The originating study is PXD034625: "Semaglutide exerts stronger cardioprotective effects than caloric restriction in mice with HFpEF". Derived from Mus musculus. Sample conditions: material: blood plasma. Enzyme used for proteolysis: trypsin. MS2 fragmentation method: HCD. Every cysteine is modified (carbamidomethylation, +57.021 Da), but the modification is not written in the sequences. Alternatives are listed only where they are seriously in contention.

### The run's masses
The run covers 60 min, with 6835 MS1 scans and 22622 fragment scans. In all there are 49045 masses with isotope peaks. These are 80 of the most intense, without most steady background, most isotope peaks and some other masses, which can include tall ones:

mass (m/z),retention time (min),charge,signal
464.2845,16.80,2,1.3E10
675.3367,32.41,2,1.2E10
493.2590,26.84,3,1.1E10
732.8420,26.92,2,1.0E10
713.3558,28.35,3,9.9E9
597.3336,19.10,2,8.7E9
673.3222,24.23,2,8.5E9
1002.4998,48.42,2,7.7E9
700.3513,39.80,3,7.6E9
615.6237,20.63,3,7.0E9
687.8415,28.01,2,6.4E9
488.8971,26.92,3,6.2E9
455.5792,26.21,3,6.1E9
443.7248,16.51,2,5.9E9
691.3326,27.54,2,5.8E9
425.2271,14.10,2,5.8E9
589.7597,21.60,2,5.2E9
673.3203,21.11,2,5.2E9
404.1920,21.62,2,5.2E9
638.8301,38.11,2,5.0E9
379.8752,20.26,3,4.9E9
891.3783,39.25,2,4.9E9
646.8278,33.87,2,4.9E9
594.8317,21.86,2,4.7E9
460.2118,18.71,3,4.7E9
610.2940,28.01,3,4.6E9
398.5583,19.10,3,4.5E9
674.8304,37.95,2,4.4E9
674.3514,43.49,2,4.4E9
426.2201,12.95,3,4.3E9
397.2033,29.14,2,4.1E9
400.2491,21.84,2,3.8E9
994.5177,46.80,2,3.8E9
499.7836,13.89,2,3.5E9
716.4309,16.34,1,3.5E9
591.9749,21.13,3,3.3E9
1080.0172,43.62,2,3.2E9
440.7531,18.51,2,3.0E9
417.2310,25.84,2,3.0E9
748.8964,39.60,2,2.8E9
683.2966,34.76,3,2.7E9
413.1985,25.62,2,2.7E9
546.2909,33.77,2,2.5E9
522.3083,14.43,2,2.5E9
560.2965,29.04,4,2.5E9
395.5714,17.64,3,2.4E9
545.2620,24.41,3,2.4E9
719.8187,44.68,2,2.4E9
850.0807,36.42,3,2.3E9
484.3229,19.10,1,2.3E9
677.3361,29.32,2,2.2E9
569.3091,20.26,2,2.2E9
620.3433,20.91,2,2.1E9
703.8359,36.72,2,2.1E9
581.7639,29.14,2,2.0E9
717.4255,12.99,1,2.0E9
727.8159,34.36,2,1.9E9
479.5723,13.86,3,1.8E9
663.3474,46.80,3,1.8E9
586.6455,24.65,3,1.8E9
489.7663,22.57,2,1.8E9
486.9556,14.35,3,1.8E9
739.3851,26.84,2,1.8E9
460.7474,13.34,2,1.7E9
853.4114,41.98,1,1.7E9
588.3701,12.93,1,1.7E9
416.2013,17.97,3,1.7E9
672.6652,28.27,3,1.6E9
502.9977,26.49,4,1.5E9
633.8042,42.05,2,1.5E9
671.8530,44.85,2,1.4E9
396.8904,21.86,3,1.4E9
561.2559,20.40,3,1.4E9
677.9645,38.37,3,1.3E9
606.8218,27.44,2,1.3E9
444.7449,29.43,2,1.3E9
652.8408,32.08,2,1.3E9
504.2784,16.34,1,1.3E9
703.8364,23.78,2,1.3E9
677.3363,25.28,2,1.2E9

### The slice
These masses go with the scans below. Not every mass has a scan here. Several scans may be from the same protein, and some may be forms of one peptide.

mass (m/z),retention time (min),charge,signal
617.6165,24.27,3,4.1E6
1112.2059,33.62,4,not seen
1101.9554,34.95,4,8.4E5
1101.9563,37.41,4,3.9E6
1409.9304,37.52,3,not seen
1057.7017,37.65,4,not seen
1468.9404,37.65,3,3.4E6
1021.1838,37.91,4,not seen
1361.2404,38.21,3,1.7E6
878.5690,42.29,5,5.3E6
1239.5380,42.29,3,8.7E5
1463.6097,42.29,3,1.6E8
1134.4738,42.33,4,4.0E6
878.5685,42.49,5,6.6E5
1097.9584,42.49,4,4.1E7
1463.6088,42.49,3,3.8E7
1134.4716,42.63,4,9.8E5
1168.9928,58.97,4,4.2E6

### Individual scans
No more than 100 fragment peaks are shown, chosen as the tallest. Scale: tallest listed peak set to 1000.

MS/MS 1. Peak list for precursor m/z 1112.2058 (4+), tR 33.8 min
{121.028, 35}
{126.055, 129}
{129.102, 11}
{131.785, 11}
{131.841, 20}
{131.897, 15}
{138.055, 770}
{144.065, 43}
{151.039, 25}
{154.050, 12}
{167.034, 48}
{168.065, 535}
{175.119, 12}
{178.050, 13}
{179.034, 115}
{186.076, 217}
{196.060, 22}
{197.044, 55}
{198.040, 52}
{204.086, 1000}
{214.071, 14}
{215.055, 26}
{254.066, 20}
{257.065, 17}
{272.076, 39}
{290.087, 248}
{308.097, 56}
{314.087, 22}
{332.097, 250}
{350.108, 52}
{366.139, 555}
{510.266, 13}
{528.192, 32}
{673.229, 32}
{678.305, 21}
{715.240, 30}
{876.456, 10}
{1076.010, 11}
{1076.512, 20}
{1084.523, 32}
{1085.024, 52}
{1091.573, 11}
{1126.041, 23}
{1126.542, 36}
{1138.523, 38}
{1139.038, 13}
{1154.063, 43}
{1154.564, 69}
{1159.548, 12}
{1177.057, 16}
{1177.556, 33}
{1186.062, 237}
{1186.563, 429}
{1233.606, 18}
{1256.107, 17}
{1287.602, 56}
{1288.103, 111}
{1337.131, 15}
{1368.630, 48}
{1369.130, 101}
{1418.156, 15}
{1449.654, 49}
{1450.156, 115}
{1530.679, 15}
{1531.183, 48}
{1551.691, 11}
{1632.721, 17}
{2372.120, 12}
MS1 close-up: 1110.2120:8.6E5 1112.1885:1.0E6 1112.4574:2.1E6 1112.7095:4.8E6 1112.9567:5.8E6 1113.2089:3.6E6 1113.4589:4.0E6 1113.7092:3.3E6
Suggested sequence: no peptide assigned

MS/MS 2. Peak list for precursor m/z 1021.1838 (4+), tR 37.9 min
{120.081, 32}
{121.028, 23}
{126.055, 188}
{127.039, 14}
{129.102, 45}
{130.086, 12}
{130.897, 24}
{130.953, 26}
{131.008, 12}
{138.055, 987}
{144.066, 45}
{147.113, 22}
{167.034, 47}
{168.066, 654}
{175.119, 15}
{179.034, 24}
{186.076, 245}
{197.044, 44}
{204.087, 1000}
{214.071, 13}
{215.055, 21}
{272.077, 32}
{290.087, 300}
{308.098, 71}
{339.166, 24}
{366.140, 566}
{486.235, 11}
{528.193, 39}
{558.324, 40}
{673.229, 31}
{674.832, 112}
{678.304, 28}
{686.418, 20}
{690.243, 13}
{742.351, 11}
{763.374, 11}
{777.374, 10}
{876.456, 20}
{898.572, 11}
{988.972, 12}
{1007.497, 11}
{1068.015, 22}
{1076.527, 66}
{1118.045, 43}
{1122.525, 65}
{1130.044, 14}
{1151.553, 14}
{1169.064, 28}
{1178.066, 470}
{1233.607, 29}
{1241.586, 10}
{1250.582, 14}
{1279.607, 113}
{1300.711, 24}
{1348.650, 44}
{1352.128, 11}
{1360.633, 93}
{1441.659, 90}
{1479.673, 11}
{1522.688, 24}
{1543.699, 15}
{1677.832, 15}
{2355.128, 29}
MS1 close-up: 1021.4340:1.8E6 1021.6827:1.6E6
Suggested sequence: YKGTAGNALMDGASQLVGEN[Glycan:HexNAc4Hex5NeuGc1]R [fairly high, 90%]
Fragment matches:
204.087	HexNAc
138.055	HexNAc fragment
168.066	HexNAc-2H2O
366.140	HexHexNAc
1178.066	Y1^2
290.087	NeuGc-H2O
186.076	HexNAc-H2O
1279.607	Y2^2
1360.633	Y3^2
1441.659	Y4^2
308.098	NeuGc
1076.527	Y0^2
1122.525	b11
144.066	HexNAc fragment
528.193	Hex2HexNAc
2355.128	Y1
1522.688	Y5^2
876.456	b9
175.119	y1
1677.832	b17
1250.582	b13
763.374	b8
1007.497	b10

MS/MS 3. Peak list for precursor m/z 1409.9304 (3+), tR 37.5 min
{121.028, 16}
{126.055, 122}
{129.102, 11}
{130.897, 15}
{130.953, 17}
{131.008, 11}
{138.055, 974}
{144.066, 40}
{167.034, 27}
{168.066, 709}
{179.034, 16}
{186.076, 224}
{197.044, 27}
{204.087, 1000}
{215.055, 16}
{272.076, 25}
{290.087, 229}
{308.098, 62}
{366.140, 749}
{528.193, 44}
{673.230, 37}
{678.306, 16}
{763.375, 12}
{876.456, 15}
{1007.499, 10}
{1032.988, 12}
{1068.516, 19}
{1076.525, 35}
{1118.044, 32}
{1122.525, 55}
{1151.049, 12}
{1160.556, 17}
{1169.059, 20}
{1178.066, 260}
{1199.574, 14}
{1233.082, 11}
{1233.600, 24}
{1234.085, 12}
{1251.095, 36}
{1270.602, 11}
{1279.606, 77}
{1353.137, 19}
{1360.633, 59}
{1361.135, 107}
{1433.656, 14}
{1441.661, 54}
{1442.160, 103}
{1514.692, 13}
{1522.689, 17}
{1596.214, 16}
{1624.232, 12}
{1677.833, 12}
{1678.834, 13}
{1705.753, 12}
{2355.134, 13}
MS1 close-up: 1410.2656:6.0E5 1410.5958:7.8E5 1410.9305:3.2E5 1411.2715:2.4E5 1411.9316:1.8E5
Suggested sequence: YKGTAGNALMDGASQLVGEN[Glycan:HexNAc4Hex5Fuc1NeuGc1]R [fairly high, 90%]
Fragment matches:
204.087	HexNAc
138.055	HexNAc fragment
366.140	HexHexNAc
168.066	HexNAc-2H2O
1178.066	Y1^2
290.087	NeuGc-H2O
186.076	HexNAc-H2O
1361.135	Y3^2 iso1
1442.160	Y4^2 iso1
1279.606	Y2^2
308.098	NeuGc
1360.633	Y3^2
1122.525	b11
1441.661	Y4^2
528.193	Hex2HexNAc
144.066	HexNAc fragment
1251.095	Y1+Fuc^2
1076.525	Y0^2
1522.689	Y5^2
876.456	b9
1678.834	b17 iso1
2355.134	Y1
763.375	b8
1677.833	b17
1007.499	b10

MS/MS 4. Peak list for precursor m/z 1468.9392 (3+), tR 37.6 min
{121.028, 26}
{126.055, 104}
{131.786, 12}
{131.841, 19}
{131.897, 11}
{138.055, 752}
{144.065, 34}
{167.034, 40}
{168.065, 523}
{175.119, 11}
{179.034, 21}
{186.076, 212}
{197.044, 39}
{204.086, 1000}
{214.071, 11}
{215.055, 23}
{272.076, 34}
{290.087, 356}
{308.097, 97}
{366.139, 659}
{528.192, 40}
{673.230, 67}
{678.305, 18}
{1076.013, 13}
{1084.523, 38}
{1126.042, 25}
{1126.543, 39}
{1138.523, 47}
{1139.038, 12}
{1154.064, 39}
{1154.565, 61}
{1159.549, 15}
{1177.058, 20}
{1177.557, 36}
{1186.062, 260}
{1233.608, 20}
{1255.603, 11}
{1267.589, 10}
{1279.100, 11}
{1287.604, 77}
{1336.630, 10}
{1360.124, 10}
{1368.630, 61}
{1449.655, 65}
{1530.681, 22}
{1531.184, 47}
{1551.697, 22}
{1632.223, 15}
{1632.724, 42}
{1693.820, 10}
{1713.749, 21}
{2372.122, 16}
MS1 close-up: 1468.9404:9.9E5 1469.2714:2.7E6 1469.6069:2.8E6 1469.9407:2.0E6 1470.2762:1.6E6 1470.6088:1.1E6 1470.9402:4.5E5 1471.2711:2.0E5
Suggested sequence: none found

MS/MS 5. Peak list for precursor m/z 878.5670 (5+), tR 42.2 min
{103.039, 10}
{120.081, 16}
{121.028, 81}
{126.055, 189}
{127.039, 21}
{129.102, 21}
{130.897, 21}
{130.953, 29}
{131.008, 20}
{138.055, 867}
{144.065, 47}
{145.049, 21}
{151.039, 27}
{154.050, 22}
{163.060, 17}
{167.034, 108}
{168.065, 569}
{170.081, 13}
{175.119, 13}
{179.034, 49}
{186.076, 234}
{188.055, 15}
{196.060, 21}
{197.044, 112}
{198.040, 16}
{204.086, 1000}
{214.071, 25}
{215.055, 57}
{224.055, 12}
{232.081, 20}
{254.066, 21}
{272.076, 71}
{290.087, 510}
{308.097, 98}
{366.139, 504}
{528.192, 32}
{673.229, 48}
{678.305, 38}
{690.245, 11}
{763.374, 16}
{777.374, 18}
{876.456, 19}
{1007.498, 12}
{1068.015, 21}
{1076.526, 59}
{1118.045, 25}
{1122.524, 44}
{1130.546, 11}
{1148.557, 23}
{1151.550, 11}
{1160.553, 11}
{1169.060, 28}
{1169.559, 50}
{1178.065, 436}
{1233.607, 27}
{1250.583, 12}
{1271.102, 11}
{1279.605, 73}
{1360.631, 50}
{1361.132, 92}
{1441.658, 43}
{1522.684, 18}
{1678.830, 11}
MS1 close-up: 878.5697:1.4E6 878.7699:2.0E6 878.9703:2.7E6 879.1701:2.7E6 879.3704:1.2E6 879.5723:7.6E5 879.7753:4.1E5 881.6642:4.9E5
Suggested sequence: YKGTAGNALMDGASQLVGEN[Glycan:HexNAc4Hex5NeuGc2]R [fairly high, 90%]
Fragment matches:
204.086	HexNAc
138.055	HexNAc fragment
168.065	HexNAc-2H2O
290.087	NeuGc-H2O
366.139	HexHexNAc
1178.065	Y1^2
186.076	HexNAc-H2O
308.097	NeuGc
1361.132	Y3^2 iso1
1279.605	Y2^2
1076.526	Y0^2
1360.631	Y3^2
144.065	HexNAc fragment
1122.524	b11
1441.658	Y4^2
528.192	Hex2HexNAc
876.456	b9
1522.684	Y5^2
763.374	b8
175.119	y1
1007.498	b10
1250.583	b13

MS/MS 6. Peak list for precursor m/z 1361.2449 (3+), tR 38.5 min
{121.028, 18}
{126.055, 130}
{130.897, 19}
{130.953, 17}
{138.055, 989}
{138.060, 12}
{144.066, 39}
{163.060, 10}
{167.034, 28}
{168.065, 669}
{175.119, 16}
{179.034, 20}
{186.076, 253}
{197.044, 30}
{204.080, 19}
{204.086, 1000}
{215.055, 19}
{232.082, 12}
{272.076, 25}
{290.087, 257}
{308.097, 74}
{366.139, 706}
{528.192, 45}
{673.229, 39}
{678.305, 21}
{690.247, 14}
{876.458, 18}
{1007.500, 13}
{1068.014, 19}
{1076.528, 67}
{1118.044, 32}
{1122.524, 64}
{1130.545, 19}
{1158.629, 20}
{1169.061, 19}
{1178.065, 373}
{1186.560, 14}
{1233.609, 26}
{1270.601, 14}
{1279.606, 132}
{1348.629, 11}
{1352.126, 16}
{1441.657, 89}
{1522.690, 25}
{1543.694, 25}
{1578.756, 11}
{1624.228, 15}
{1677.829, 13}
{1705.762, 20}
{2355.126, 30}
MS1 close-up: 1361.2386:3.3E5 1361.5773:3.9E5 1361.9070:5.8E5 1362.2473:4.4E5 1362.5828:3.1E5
Suggested sequence: YKGTAGNALMDGASQLVGEN[Glycan:HexNAc4Hex5NeuGc1]R [fairly high, 90%]
Fragment matches:
204.086	HexNAc
138.055	HexNAc fragment
366.139	HexHexNAc
168.065	HexNAc-2H2O
1178.065	Y1^2
290.087	NeuGc-H2O
186.076	HexNAc-H2O
1279.606	Y2^2
1441.657	Y4^2
308.097	NeuGc
1076.528	Y0^2
1122.524	b11
528.192	Hex2HexNAc
144.066	HexNAc fragment
2355.126	Y1
1522.690	Y5^2
876.458	b9
175.119	y1
1677.829	b17
1007.500	b10
1578.756	b16

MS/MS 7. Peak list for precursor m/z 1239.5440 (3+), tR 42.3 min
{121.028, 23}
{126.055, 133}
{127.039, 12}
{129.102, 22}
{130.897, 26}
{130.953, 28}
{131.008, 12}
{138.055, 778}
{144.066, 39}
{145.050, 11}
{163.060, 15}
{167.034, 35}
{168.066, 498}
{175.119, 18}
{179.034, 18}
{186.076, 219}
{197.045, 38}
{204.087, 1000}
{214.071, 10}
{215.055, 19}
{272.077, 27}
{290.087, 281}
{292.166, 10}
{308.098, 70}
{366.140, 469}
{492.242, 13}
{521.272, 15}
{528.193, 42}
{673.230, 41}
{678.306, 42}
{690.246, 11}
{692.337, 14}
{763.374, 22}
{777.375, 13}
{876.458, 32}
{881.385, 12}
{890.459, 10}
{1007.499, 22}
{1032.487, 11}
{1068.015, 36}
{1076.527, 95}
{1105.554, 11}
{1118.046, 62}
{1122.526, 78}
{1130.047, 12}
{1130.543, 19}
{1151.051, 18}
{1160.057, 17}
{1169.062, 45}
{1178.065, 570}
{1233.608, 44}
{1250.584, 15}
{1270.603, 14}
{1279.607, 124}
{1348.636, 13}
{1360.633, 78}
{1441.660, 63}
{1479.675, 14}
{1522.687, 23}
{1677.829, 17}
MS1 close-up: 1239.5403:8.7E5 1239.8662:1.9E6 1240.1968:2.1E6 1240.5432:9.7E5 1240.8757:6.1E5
Suggested sequence: YKGTAGNALMDGASQLVGENR carrying about 1565 Da of N-glycan of unsettled composition [fairly high, 90%]
Fragment matches:
204.087	HexNAc
138.055	HexNAc fragment
1178.065	Y1^2
168.066	HexNAc-2H2O
366.140	HexHexNAc
290.087	NeuGc-H2O
186.076	HexNAc-H2O
1279.607	Y2^2
1076.527	Y0^2
1360.633	Y3^2
1122.526	b11
308.098	NeuGc
1441.660	Y4^2
528.193	Hex2HexNAc
144.066	HexNAc fragment
876.458	b9
1522.687	Y5^2
1007.499	b10
763.374	b8
175.119	y1
1677.829	b17
521.272	b5
1250.584	b13
692.337	b7
292.166	b2

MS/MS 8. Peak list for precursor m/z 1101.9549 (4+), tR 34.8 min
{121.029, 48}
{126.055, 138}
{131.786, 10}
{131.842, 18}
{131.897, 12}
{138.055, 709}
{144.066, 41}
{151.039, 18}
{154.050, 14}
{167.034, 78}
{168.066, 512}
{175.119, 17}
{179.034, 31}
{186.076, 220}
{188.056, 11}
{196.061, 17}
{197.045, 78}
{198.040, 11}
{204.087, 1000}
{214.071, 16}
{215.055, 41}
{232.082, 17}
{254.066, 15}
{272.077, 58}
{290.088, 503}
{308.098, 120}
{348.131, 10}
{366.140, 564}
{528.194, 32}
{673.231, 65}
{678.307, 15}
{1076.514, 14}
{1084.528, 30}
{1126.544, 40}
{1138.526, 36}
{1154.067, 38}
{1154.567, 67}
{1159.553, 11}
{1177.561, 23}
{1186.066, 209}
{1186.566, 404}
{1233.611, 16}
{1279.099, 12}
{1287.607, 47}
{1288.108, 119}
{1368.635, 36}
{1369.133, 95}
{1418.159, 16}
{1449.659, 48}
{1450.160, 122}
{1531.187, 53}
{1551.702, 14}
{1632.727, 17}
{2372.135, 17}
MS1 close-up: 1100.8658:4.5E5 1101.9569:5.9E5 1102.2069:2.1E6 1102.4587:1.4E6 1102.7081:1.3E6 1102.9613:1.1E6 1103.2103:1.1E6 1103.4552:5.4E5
Suggested sequence: no peptide assigned

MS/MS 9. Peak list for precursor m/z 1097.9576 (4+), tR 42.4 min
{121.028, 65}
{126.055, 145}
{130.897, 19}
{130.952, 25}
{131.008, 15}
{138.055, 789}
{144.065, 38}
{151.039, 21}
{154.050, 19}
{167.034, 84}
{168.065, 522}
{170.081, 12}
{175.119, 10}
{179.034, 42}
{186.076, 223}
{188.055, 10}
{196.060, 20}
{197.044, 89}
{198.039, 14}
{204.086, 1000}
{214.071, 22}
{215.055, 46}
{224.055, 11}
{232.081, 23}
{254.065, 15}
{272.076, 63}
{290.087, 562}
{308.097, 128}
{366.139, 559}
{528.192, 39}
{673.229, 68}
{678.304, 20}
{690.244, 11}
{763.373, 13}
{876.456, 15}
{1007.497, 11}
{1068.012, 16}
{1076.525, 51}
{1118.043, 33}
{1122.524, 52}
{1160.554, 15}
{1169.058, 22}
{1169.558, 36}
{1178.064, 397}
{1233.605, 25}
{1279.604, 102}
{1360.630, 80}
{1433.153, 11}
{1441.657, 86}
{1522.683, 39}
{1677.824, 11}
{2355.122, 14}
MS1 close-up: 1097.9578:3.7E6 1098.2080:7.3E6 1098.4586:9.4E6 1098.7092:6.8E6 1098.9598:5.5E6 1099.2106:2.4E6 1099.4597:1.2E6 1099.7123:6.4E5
Suggested sequence: YKGTAGNALMDGASQLVGEN[Glycan:HexNAc4Hex5NeuGc2]R [fairly high, 90%]
Fragment matches:
204.086	HexNAc
138.055	HexNAc fragment
290.087	NeuGc-H2O
366.139	HexHexNAc
168.065	HexNAc-2H2O
1178.064	Y1^2
186.076	HexNAc-H2O
308.097	NeuGc
1279.604	Y2^2
1441.657	Y4^2
1360.630	Y3^2
1122.524	b11
1076.525	Y0^2
528.192	Hex2HexNAc
1522.683	Y5^2
144.065	HexNAc fragment
876.456	b9
2355.122	Y1
763.373	b8
1007.497	b10
1677.824	b17
175.119	y1

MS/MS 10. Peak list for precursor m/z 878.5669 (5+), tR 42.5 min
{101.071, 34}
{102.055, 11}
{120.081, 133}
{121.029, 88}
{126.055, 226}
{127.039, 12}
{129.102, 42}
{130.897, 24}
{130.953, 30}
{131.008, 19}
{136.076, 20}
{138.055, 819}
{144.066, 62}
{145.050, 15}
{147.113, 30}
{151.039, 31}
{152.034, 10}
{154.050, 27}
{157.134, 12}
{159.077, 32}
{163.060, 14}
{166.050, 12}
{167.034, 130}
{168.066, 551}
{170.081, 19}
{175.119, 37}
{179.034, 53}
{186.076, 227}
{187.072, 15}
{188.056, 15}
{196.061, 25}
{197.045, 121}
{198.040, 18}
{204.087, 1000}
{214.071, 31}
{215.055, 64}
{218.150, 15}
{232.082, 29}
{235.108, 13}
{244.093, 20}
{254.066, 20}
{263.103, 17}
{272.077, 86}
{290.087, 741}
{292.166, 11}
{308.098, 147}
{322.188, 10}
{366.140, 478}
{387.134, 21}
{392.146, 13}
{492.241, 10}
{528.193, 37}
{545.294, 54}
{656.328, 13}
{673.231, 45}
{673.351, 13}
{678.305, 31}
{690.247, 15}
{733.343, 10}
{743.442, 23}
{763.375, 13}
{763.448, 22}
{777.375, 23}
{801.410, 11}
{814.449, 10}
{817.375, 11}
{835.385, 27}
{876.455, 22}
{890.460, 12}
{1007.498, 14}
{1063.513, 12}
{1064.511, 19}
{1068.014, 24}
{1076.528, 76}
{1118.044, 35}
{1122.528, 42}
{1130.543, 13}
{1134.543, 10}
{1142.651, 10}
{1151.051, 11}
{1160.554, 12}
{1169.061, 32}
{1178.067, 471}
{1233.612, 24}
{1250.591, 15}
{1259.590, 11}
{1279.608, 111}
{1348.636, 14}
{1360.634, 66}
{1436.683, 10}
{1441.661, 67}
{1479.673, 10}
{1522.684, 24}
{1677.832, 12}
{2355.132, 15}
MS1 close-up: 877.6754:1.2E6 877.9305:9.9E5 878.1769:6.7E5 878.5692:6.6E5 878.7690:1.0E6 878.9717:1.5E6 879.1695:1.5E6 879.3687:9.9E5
Suggested sequence: YKGTAGNALMDGASQLVGEN[Glycan:HexNAc4Hex5NeuGc2]R [fairly high, 90%]
Fragment matches:
204.087	HexNAc
138.055	HexNAc fragment
290.087	NeuGc-H2O
168.066	HexNAc-2H2O
366.140	HexHexNAc
1178.067	Y1^2
186.076	HexNAc-H2O
308.098	NeuGc
1279.608	Y2^2
1076.528	Y0^2
1441.661	Y4^2
1360.634	Y3^2
144.066	HexNAc fragment
1122.528	b11
175.119	y1
528.193	Hex2HexNAc
101.071	immonium Q
159.077	internal-GT
1522.684	Y5^2
876.455	b9
136.076	immonium Y
244.093	internal-EN
1250.591	b13
187.072	internal-GE
2355.132	Y1
1007.498	b10
763.375	b8
1677.832	b17
102.055	immonium E
292.166	b2
733.343	b15^2

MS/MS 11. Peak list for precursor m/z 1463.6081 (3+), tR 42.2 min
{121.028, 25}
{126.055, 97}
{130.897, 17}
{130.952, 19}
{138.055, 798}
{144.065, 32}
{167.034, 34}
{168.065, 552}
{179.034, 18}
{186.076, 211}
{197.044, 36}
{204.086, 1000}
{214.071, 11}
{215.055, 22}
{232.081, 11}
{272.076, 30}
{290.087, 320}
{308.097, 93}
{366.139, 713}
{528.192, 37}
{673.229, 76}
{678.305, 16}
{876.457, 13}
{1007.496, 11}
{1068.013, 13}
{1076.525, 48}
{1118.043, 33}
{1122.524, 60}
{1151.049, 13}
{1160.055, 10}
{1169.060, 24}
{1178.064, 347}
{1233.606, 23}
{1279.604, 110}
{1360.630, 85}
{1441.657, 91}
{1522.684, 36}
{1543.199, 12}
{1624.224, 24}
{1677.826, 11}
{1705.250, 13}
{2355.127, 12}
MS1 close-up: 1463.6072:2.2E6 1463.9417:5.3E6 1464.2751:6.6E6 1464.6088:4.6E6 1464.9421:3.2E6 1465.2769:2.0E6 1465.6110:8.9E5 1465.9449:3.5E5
Suggested sequence: YKGTAGNALMDGASQLVGEN[Glycan:HexNAc4Hex5NeuGc2]R [fairly high, 90%]
Fragment matches:
204.086	HexNAc
138.055	HexNAc fragment
366.139	HexHexNAc
168.065	HexNAc-2H2O
1178.064	Y1^2
290.087	NeuGc-H2O
186.076	HexNAc-H2O
1279.604	Y2^2
308.097	NeuGc
1441.657	Y4^2
1360.630	Y3^2
1122.524	b11
1076.525	Y0^2
528.192	Hex2HexNAc
1522.684	Y5^2
144.065	HexNAc fragment
876.457	b9
2355.127	Y1
1007.496	b10
1677.826	b17

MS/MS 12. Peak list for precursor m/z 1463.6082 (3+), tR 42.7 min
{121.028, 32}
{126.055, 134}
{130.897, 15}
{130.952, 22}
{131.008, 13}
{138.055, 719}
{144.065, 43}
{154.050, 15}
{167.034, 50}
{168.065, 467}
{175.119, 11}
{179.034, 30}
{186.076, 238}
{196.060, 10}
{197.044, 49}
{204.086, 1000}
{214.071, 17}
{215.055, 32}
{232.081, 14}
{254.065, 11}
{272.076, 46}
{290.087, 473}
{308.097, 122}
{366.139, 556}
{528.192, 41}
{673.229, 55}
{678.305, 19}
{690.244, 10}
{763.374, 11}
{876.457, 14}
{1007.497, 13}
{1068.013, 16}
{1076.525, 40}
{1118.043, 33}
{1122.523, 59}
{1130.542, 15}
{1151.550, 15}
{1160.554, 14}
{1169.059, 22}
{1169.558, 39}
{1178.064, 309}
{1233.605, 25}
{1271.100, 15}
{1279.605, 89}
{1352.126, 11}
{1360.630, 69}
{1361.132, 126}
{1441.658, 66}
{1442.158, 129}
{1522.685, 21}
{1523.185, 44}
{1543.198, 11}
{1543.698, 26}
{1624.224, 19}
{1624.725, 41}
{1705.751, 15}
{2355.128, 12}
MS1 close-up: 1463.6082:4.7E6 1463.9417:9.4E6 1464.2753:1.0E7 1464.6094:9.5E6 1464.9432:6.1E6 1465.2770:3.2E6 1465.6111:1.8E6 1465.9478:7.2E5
Suggested sequence: YKGTAGNALMDGASQLVGEN[Glycan:HexNAc4Hex5NeuGc2]R [fairly high, 90%]
Fragment matches:
204.086	HexNAc
138.055	HexNAc fragment
366.139	HexHexNAc
290.087	NeuGc-H2O
168.065	HexNAc-2H2O
1178.064	Y1^2
186.076	HexNAc-H2O
1442.158	Y4^2 iso1
1361.132	Y3^2 iso1
308.097	NeuGc
1279.605	Y2^2
1360.630	Y3^2
1441.658	Y4^2
1122.523	b11
1523.185	Y5^2 iso1
144.065	HexNAc fragment
528.192	Hex2HexNAc
1076.525	Y0^2
1522.685	Y5^2
876.457	b9
1007.497	b10
2355.128	Y1
175.119	y1
763.374	b8

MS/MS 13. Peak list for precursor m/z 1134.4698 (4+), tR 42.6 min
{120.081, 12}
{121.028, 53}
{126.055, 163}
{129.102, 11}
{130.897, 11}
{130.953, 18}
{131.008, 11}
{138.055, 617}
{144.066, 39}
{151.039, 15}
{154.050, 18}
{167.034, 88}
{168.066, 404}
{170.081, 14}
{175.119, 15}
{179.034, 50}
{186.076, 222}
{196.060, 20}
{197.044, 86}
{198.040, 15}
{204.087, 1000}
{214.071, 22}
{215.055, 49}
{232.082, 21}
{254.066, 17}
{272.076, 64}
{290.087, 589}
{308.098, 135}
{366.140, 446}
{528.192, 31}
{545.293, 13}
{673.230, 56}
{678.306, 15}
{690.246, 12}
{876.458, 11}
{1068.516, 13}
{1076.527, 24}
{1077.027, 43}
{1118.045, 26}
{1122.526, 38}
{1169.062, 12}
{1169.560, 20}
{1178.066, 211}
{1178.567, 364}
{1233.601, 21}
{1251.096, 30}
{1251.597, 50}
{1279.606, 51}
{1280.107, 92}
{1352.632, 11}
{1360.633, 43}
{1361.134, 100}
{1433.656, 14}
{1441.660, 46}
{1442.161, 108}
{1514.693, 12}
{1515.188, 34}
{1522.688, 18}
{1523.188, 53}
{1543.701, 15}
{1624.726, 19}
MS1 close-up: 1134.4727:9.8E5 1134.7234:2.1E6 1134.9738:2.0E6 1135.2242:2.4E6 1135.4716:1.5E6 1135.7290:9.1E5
Suggested sequence: no reliable match

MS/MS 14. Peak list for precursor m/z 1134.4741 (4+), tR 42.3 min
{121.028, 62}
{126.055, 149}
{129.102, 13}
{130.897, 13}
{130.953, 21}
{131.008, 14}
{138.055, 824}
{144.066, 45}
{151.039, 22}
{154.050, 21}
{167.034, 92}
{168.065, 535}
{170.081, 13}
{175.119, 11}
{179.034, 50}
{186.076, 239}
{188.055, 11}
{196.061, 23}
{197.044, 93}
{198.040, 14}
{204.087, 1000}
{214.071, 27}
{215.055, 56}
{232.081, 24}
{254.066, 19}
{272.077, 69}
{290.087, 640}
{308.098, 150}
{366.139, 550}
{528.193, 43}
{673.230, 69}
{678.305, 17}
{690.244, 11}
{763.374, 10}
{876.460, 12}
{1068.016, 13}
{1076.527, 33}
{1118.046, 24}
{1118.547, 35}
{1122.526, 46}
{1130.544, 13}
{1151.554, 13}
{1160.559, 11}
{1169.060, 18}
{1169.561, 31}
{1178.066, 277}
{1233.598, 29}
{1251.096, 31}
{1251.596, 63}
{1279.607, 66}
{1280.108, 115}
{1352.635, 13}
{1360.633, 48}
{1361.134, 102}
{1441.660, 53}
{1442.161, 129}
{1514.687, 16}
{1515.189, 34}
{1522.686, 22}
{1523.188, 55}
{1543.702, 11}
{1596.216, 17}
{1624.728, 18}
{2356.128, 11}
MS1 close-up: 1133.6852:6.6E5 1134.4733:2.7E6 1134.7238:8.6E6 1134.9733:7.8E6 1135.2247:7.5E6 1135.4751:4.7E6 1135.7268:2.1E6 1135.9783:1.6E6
Suggested sequence: YKGTAGNALMDGASQLVGEN[Glycan:HexNAc4Hex5Fuc1NeuGc2]R [fairly high, 90%]
Fragment matches:
204.087	HexNAc
138.055	HexNAc fragment
290.087	NeuGc-H2O
366.139	HexHexNAc
168.065	HexNAc-2H2O
1178.066	Y1^2
186.076	HexNAc-H2O
308.098	NeuGc
1442.161	Y4^2 iso1
1280.108	Y2^2 iso1
1361.134	Y3^2 iso1
1279.607	Y2^2
1251.596	Y1+Fuc^2 iso1
1523.188	Y5^2 iso1
1441.660	Y4^2
1360.633	Y3^2
1122.526	b11
144.066	HexNAc fragment
528.193	Hex2HexNAc
1076.527	Y0^2
1251.096	Y1+Fuc^2
1522.686	Y5^2
1352.635	Y2+Fuc^2
876.460	b9
175.119	y1
763.374	b8

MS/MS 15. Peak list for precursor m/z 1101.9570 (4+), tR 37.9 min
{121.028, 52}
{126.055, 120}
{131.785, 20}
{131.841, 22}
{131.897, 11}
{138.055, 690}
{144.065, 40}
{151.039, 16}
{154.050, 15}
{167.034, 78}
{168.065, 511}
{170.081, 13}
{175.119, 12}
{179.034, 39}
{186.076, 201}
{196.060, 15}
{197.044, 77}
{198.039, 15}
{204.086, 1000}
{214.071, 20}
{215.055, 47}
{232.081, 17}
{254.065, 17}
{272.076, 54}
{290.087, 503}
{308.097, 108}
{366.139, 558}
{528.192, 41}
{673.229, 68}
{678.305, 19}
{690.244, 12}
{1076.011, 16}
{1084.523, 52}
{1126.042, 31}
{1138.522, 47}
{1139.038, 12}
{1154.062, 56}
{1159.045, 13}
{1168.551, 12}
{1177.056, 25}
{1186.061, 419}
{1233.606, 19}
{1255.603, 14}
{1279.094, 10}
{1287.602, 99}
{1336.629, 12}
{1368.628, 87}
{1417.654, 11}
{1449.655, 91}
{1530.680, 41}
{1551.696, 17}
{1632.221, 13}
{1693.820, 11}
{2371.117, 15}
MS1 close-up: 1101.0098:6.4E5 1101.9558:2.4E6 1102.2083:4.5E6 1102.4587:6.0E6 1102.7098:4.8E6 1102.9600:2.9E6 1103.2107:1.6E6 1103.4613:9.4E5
Suggested sequence: unidentified

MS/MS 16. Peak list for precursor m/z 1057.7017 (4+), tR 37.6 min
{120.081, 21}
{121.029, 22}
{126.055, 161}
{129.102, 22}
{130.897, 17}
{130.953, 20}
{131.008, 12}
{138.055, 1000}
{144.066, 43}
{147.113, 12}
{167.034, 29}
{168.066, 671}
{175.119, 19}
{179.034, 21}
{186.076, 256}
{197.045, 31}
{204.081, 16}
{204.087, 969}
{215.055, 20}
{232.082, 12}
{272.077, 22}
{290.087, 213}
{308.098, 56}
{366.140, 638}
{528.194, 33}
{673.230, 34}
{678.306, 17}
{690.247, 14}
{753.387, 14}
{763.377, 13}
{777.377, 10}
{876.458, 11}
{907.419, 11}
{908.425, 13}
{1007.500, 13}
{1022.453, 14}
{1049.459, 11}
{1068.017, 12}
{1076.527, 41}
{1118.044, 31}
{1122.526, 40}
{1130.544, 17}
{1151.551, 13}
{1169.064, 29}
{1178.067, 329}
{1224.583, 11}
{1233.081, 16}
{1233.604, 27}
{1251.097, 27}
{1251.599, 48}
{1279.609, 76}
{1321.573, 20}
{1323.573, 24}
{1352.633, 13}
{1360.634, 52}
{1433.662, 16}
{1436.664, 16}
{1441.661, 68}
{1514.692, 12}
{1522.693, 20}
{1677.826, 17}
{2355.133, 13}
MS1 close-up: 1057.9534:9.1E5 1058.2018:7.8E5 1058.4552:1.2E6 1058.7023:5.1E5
Suggested sequence: YKGTAGNALMDGASQLVGEN[Glycan:HexNAc4Hex5Fuc1NeuGc1]R [fairly high, 90%]
Fragment matches:
138.055	HexNAc fragment
204.087	HexNAc
168.066	HexNAc-2H2O
366.140	HexHexNAc
1178.067	Y1^2
186.076	HexNAc-H2O
290.087	NeuGc-H2O
1279.609	Y2^2
1441.661	Y4^2
308.098	NeuGc
1360.634	Y3^2
1251.599	Y1+Fuc^2 iso1
144.066	HexNAc fragment
1076.527	Y0^2
1122.526	b11
528.194	Hex2HexNAc
1251.097	Y1+Fuc^2
1522.693	Y5^2
175.119	y1
1677.826	b17
2355.133	Y1
1352.633	Y2+Fuc^2
763.377	b8
1007.500	b10
907.419	Y3^3
876.458	b9

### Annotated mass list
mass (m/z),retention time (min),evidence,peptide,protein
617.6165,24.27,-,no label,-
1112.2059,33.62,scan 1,no label,-
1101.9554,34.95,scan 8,no label,-
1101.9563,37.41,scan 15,no label,-
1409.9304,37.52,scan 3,YKGTAGNALMDGASQLVGEN[Glycan:HexNAc4Hex5Fuc1NeuGc1]R,Fgb
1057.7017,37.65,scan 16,YKGTAGNALMDGASQLVGEN[Glycan:HexNAc4Hex5Fuc1NeuGc1]R,Fgb
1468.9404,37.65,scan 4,no label,-
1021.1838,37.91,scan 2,YKGTAGNALMDGASQLVGEN[Glycan:HexNAc4Hex5NeuGc1]R,Fgb
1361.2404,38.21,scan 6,YKGTAGNALMDGASQLVGEN[Glycan:HexNAc4Hex5NeuGc1]R,Fgb
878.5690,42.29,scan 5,YKGTAGNALMDGASQLVGEN[Glycan:HexNAc4Hex5NeuGc2]R,Fgb
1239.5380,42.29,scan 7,"YKGTAGNALMDGASQLVGENR, glycosylated (about 1565 Da of glycan, composition uncertain)",Fgb
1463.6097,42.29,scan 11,YKGTAGNALMDGASQLVGEN[Glycan:HexNAc4Hex5NeuGc2]R,Fgb
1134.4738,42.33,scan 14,YKGTAGNALMDGASQLVGEN[Glycan:HexNAc4Hex5Fuc1NeuGc2]R,Fgb
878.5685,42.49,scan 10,YKGTAGNALMDGASQLVGEN[Glycan:HexNAc4Hex5NeuGc2]R,Fgb
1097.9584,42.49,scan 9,YKGTAGNALMDGASQLVGEN[Glycan:HexNAc4Hex5NeuGc2]R,Fgb
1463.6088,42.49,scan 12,YKGTAGNALMDGASQLVGEN[Glycan:HexNAc4Hex5NeuGc2]R,Fgb
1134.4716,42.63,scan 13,no label,-
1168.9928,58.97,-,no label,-